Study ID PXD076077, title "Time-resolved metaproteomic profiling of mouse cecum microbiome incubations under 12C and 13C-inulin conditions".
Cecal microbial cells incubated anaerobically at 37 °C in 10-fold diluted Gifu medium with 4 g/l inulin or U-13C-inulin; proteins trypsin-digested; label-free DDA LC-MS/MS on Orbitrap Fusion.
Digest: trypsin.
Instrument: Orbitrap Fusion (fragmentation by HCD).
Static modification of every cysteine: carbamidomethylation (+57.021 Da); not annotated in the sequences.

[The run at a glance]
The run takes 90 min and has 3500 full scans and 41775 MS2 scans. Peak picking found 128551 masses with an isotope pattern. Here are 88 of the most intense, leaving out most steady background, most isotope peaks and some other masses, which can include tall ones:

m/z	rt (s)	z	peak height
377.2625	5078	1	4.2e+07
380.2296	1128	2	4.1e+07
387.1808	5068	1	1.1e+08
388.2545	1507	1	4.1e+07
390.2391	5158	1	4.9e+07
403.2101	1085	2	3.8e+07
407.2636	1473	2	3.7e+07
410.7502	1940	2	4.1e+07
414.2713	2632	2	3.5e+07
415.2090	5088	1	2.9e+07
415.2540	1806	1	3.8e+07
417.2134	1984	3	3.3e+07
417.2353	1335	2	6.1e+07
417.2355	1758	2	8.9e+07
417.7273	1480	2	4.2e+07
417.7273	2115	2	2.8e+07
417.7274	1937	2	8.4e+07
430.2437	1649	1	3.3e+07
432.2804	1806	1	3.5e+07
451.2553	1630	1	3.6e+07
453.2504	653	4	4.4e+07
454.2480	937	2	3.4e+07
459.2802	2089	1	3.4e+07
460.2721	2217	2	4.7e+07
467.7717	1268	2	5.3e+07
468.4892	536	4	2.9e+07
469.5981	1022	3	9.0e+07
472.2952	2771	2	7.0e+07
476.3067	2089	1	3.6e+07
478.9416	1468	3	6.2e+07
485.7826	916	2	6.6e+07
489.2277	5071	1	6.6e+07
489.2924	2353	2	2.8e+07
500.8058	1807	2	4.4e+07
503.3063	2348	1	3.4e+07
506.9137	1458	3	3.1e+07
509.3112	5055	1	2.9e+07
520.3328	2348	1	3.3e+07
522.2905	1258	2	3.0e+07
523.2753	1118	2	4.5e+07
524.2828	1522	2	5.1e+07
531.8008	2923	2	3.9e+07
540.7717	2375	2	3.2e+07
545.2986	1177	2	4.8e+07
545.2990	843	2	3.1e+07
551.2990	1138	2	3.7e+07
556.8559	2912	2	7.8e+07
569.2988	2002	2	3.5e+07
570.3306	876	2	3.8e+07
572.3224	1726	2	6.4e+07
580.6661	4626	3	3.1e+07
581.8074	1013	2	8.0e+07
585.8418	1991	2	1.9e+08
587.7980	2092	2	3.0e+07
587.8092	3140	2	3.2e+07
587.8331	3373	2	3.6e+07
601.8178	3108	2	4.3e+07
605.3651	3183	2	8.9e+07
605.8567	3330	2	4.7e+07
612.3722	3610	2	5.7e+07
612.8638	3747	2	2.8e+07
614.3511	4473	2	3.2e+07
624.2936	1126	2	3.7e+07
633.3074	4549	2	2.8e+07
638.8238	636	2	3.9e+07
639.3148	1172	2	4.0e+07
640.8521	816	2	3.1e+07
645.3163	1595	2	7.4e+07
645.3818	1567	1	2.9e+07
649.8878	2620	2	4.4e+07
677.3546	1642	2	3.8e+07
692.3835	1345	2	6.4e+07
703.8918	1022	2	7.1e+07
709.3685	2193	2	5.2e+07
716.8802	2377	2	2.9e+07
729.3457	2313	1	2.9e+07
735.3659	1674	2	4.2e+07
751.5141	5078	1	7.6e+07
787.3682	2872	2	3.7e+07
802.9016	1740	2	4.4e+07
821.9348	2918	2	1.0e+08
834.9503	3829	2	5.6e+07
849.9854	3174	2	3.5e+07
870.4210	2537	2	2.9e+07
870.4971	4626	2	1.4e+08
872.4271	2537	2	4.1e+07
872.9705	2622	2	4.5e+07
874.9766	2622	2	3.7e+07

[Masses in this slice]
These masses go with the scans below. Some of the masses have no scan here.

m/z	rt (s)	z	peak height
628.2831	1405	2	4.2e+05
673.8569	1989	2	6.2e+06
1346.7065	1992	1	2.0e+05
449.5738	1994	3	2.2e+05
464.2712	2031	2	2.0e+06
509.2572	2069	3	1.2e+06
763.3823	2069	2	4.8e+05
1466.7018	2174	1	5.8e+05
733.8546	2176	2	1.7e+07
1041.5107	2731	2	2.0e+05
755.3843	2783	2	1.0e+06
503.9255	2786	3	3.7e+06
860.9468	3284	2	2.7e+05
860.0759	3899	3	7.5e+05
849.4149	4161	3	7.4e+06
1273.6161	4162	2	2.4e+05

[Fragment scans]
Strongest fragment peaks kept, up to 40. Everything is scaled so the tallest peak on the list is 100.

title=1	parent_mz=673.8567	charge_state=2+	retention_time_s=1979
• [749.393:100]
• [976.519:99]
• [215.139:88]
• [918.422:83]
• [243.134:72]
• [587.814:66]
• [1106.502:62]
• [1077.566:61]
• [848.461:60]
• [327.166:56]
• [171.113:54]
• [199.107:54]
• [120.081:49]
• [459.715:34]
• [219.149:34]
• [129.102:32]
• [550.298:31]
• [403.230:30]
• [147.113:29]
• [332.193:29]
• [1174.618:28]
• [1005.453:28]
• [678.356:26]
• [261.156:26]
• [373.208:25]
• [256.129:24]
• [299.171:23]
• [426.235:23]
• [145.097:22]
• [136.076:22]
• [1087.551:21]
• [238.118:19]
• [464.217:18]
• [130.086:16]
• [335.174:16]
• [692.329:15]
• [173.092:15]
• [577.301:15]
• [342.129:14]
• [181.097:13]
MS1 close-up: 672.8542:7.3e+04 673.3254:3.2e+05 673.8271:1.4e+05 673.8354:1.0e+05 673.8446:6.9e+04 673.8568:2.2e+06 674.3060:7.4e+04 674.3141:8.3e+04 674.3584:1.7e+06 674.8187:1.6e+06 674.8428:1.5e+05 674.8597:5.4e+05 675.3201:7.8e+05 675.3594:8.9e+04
Likeliest peptide: ATPTGAVAQFAAGGK
Chance of being right: 0.99
Other possibilities: nothing close
Explained peaks: y1 +K (147.113) | y3 +GG (261.156) | y4 +A (332.193) | y5 +A (403.230) | y6 +F (550.298) | y7 +Q (678.356) | y8 +A (749.393) | y9 +V (848.461) | y11 +GA (976.519) | y12 +T (1077.566) | y13 +P (1174.618) | y13^2+ (587.814) | b2 +AT (173.092) | y1-18 (129.102) | y1-17 (130.086) | a2 (145.097) | int(AV) (171.113) | int(TP-18) (181.097) | int(TP) (199.107) | int(PTG-18) (238.118) | int(PTG) (256.129) | int(VAQ) (299.171) | int(PTGA) (327.166) | int(PTGAV) (426.235) | imm(F) (120.081)

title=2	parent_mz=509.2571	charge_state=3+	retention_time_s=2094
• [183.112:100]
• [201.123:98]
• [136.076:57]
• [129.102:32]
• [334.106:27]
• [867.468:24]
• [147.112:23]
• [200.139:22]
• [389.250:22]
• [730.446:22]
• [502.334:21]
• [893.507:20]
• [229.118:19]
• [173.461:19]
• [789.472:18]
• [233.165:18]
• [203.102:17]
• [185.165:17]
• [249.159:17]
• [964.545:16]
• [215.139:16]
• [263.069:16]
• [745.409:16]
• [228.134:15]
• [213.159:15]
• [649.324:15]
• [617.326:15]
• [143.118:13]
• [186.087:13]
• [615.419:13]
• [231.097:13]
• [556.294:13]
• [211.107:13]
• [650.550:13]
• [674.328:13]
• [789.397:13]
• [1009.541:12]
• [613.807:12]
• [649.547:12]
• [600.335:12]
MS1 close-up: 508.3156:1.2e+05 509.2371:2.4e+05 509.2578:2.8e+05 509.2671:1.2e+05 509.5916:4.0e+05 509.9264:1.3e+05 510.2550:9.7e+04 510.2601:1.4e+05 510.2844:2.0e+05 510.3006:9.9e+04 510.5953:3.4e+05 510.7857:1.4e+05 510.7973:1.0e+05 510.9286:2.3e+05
Likeliest peptide: EVADM(+15.99)AYDIINKK
Chance of being right: 0.99
Other possibilities: nothing close
Explained peaks: y1 +K (147.112) | y3 +NK (389.250) | y4 +I (502.334) | y5 +I (615.419) | y6 +D (730.446) | y7 +Y (893.507) | y8 +A (964.545) | y9^2+ +M(+15.99) (556.294) | y10^2+ +D (613.807) | y11^2+ +A (649.324) | b2 +EV (229.118) | y1-18 (129.102) | y11-64^2+ (617.326) | b2-18 (211.107) | a2 (201.123) | int(IN-28) (200.139) | int(IN) (228.134) | int(DM(+15.99)) (263.069) | int(ADM(+15.99)) (334.106) | imm(Y) (136.076)

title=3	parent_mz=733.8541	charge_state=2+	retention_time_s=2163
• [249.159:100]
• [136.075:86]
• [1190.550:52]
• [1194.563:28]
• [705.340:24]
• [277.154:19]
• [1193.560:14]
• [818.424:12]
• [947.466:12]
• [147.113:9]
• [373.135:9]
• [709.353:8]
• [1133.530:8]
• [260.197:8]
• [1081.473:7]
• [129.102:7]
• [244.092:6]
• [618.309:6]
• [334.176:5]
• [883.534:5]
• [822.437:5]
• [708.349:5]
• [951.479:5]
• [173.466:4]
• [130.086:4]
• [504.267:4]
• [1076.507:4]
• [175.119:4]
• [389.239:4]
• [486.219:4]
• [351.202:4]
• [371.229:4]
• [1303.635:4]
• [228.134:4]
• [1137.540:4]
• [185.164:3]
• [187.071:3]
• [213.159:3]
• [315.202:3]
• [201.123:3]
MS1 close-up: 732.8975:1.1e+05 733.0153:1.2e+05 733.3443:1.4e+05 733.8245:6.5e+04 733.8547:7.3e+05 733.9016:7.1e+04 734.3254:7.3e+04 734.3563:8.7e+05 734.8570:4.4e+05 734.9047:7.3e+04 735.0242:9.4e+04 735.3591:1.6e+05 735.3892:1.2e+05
Likeliest peptide: YLGGEEISNDELK
Chance of being right: 0.99
Other possibilities: nothing close
Explained peaks: y1 +K (147.113) | y2 +L (260.197) | y3 +E (389.239) | y4 +D (504.267) | y5 +N (618.309) | y6 +S (705.340) | y7 +I (818.424) | y8 +E (947.466) | y9 +E (1076.507) | y10 +G (1133.530) | y11 +G (1190.550) | y12 +L (1303.635) | b2 +YL (277.154) | b3 +G (334.176) | y1-18 (129.102) | y1-17 (130.086) | y3-18 (371.229) | a2 (249.159) | int(GE) (187.071) | int(IS) (201.123) | int(LGG) (228.134) | int(GGE) (244.092) | int(GGEE) (373.135) | imm(Y) (136.075)

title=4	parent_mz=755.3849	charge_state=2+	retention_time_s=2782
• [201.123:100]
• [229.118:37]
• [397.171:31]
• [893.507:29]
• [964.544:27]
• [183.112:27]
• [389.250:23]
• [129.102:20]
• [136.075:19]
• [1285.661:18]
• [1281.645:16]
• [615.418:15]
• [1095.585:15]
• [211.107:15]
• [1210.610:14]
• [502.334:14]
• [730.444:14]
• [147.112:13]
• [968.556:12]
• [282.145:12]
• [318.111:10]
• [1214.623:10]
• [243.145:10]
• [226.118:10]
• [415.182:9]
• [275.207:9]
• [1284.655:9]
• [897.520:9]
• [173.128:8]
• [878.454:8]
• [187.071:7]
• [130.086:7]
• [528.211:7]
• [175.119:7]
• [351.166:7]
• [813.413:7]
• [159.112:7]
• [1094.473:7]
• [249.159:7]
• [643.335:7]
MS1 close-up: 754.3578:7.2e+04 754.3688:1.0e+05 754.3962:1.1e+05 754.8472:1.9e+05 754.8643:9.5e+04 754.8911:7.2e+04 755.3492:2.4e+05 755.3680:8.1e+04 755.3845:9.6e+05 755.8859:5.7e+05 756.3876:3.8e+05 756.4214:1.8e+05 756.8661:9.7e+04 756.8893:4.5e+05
Compared with scan 2, the neutral mass is about 15.99 Da lighter. The peaks in common include scan 2's b2, y1, y3, y4, y5, y6, y7 and y8.
Likeliest peptide: EVADMAYDIINKK
Chance of being right: 0.99
Other possibilities: nothing close
Explained peaks: y1 +K (147.112) | y2 +K (275.207) | y3 +N (389.250) | y4 +I (502.334) | y5 +I (615.418) | y6 +D (730.444) | y7 +Y (893.507) | y8 +A (964.544) | y9 +M (1095.585) | y10 +D (1210.610) | y11 +A (1281.645) | b2 +EV (229.118) | b4 +AD (415.182) | y1-18 (129.102) | y1-17 (130.086) | b2-18 (211.107) | b3-18 (282.145) | b4-18 (397.171) | b5-18 (528.211) | a2 (201.123) | int(AD) (187.071) | int(NK) (243.145) | int(ADM) (318.111) | imm(Y) (136.075)

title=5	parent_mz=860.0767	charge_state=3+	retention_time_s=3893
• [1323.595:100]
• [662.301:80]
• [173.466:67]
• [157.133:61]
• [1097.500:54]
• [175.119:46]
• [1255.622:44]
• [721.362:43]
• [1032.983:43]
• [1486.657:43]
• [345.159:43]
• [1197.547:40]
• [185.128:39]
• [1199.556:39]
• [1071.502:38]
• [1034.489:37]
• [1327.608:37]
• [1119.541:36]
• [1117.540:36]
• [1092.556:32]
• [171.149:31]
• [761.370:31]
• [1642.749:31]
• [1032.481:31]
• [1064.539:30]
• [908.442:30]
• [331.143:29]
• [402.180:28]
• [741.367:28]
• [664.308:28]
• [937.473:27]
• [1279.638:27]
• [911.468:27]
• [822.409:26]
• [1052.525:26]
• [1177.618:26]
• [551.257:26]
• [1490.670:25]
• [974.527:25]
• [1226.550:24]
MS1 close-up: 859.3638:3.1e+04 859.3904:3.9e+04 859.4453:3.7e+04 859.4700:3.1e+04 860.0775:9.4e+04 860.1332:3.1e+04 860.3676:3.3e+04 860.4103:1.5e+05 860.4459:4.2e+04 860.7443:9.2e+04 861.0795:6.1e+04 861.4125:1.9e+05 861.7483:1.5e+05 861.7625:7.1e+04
Likeliest peptide: LACGIGNIHGVYPEGW(+31.99)TGLNFDR
Chance of being right: 0.90
Other possibilities: nothing close
Explained peaks: y1 +R (175.119) | y4 +NFD (551.257) | y6 +GL (721.362) | y7 +T (822.409) | y9 +GW(+31.99) (1097.500) | y10 +E (1226.550) | y11 +P (1323.595) | y11^2+ (662.301) | y12 +Y (1486.657) | y14 +GV (1642.749) | y18^2+ (1032.481) | y20^2+ +GI (1117.540) | y21^2+ +C (1197.547) | b2 +LA (185.128) | b3 +C (345.159) | b4 +G (402.180) | b11 (1092.556) | b12 +Y (1255.622) | b14^2+ +PE (741.367) | b20^2+ (1071.502) | a2 (157.133) | int(CGI) (331.143) | y18^2+ iso1 (1032.983)

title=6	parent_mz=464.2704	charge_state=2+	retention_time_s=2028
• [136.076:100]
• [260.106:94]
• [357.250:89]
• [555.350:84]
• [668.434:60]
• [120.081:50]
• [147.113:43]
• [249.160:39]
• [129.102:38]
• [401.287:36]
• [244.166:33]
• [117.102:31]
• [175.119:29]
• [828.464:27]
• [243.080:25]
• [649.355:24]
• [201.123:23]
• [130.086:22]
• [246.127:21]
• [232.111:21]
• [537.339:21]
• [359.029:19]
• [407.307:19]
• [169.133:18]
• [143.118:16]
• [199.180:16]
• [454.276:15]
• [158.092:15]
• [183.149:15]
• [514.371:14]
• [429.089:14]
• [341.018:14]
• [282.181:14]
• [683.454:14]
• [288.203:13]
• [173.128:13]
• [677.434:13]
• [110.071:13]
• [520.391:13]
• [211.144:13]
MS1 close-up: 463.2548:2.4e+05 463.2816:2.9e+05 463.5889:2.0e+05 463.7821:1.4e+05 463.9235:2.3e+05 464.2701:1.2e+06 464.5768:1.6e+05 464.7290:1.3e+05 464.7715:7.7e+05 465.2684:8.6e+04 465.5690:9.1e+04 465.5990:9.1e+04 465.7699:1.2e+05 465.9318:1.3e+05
Likeliest peptide: VCIPTPLK
Chance of being right: 0.99
Other possibilities: nothing close
Explained peaks: y1 +K (147.113) | y3 +PL (357.250) | y5 +PT (555.350) | y6 +I (668.434) | y7 +C (828.464) | b2 +VC (260.106) | y1-18 (129.102) | y1-17 (130.086) | y5-18 (537.339) | a2 (232.111)

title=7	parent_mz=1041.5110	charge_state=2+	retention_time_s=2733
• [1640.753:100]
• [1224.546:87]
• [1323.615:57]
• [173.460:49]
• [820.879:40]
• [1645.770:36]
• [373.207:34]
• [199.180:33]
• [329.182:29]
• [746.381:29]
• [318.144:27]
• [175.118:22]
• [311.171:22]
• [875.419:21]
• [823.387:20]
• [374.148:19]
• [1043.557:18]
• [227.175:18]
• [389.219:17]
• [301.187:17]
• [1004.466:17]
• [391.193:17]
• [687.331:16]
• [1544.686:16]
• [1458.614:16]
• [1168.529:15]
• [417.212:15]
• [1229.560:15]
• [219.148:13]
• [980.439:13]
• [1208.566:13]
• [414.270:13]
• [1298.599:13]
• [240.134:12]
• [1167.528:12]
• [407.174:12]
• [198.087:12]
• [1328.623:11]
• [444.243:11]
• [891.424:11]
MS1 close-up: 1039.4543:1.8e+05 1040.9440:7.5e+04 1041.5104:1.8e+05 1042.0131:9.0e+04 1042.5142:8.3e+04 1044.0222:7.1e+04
Likeliest peptide: LIGSAPGYVGYEEGGQLSER
Chance of being right: 0.99
Other possibilities: nothing close
Explained peaks: y1 +R (175.118) | y3 +SE (391.193) | y7 (746.381) | y8 +E (875.419) | y9 +E (1004.466) | y10 +Y (1167.528) | y11 +G (1224.546) | y12 +V (1323.615) | y15 +PGY (1640.753) | y15^2+ (820.879) | b2 +LI (227.175) | a2 (199.180) | int(QLS-18) (311.171) | int(PGY) (318.144) | int(QLS) (329.182) | int(PGYV) (417.212) | y10 iso1 (1168.529)

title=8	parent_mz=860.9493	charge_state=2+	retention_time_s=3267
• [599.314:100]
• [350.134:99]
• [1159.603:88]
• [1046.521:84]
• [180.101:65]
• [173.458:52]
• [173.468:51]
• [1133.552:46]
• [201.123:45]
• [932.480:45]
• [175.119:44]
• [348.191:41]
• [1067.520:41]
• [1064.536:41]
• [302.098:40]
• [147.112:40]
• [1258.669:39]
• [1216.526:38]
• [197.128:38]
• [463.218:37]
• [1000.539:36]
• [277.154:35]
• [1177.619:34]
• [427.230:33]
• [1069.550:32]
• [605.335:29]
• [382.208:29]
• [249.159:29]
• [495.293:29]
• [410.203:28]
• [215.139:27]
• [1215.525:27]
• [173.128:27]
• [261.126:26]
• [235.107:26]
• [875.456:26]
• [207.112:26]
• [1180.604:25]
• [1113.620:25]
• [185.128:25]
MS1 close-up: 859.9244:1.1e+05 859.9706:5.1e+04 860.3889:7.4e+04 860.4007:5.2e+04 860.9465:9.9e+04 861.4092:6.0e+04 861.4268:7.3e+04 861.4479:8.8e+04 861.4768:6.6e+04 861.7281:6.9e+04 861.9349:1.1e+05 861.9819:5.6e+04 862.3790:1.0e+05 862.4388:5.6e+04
Likeliest peptide: AYDIVLNGTELGGGSVR
Chance of being right: 0.75
Other possibilities: AYDIVLNGTEIGGGSVR (confidence 0.20)
Explained peaks for the first candidate: y1 +R (175.119) | y9 (875.456) | y10 +G (932.480) | y11 +N (1046.521) | y12 +L (1159.603) | y13 +V (1258.669) | b2 +AY (235.107) | b3 +D (350.134) | b4 +I (463.218) | a2 (207.112)

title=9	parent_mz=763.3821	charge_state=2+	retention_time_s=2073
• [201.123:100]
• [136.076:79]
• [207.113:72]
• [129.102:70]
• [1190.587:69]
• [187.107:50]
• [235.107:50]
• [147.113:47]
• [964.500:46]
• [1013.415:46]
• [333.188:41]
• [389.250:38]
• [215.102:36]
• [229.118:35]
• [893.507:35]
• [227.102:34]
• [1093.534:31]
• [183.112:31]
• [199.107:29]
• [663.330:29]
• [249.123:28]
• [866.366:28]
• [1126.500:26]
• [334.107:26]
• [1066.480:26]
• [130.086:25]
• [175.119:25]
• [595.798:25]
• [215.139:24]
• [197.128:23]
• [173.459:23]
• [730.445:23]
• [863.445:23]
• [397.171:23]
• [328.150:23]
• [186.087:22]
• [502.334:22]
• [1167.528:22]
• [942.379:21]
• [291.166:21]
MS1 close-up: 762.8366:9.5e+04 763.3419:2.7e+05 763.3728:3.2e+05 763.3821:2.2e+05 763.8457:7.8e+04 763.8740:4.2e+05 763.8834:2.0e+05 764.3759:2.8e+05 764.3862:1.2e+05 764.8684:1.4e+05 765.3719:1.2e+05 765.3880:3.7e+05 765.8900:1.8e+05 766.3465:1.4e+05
The same neutral mass as scan 2, in a different charge state and at about the same time. The peaks in common include scan 2's b2, y1, y3, y4, y6 and y7.
Likeliest peptide: EVADM(+15.99)AYDIINKK
Chance of being right: 0.99
Other possibilities: nothing close
Explained peaks: y1 +K (147.113) | y3 +NK (389.250) | y4 +I (502.334) | y6 +DI (730.445) | y7 +Y (893.507) | b2 +EV (229.118) | y1-18 (129.102) | y1-17 (130.086) | b4-18 (397.171) | a2 (201.123) | int(ADM(+15.99)) (334.107) | imm(Y) (136.076)

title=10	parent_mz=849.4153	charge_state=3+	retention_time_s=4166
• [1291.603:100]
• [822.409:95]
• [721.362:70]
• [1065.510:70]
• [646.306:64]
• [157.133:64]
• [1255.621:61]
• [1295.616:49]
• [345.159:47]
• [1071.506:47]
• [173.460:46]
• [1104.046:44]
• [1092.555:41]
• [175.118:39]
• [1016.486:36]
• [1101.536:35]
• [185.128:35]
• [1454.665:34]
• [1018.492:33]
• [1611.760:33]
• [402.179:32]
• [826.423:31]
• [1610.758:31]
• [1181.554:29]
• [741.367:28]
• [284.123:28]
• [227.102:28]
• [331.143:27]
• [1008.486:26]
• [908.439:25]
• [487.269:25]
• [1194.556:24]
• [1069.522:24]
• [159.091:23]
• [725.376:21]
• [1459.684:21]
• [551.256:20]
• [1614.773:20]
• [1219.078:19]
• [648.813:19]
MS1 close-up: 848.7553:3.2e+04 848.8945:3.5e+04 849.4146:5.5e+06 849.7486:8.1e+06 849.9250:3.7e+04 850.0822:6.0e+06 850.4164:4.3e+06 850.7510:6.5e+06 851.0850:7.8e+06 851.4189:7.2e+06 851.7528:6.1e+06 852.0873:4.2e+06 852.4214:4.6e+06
Relative to scan 5, the neutral mass is about 31.98 Da lighter. The peaks in common include scan 5's b4, b11, b12, b14^2+, y1, y4, y6 and y7. Shifted by that mass, divided by the ion's charge: that scan's y9 to 1065.510, y10 to 1194.556, y11 to 1291.603, y11^2+ to 646.306, y12 to 1454.665.
Likeliest peptide: LACGIGNIHGVYPEGWTGLNFDR
Chance of being right: 0.99
Other possibilities: nothing close
Explained peaks: y1 +R (175.118) | y4 +NFD (551.256) | y6 +GL (721.362) | y7 +T (822.409) | y8 +W (1008.486) | y9 +G (1065.510) | y10 +E (1194.556) | y11 +P (1291.603) | y11^2+ (646.306) | y12 +Y (1454.665) | y14 +GV (1610.758) | y18^2+ (1016.486) | y20^2+ +GI (1101.536) | y21^2+ +C (1181.554) | b2 +LA (185.128) | b3 +C (345.159) | b4 +G (402.179) | b11 (1092.555) | b12 +Y (1255.621) | b14^2+ +PE (741.367) | a2 (157.133) | int(PE) (227.102) | int(PEG) (284.123) | int(CGI) (331.143) | imm(W) (159.091) | y14 iso1 (1611.760)

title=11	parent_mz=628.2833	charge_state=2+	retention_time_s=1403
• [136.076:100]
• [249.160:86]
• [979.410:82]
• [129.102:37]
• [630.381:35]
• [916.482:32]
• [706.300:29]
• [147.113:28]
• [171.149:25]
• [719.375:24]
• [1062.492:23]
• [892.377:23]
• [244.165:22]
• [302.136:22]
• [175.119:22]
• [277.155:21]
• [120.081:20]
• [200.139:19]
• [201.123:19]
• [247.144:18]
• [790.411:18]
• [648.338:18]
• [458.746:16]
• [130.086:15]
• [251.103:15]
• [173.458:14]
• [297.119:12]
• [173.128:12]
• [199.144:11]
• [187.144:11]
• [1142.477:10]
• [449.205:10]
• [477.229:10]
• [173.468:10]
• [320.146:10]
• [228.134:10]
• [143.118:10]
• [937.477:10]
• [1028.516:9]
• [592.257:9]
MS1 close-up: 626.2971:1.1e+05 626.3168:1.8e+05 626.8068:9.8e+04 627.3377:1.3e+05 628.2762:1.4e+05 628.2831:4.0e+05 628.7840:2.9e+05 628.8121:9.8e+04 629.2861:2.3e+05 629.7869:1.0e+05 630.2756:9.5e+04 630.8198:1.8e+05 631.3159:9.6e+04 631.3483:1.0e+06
Likeliest peptide: LYSWNDENSK
Chance of being right: 0.99
Other possibilities: nothing close
Explained peaks: y1 +K (147.113) | y4 +ENS (477.229) | y5 +D (592.257) | y6 +N (706.300) | y7 +W (892.377) | y8 +S (979.410) | y9 +Y (1142.477) | b2 +LY (277.155) | y1-18 (129.102) | y1-17 (130.086) | a2 (249.160) | int(YS) (251.103) | imm(Y) (136.076)

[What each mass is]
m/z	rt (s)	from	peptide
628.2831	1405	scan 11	LYSWNDENSK
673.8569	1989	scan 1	ATPTGAVAQFAAGGK
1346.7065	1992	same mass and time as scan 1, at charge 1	ATPTGAVAQFAAGGK
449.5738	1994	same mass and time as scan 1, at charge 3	ATPTGAVAQFAAGGK
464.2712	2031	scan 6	VCIPTPLK
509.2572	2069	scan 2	EVADM(+15.99)AYDIINKK
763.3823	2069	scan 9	EVADM(+15.99)AYDIINKK
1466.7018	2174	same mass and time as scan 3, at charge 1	YLGGEEISNDELK
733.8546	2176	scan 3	YLGGEEISNDELK
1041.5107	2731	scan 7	LIGSAPGYVGYEEGGQLSER
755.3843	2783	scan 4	EVADMAYDIINKK
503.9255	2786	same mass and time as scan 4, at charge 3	EVADMAYDIINKK
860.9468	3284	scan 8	AYDIVLNGTELGGGSVR (I or L uncertain)
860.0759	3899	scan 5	LACGIGNIHGVYPEGW(+31.99)TGLNFDR
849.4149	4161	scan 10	LACGIGNIHGVYPEGWTGLNFDR
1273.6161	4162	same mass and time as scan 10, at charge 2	LACGIGNIHGVYPEGWTGLNFDR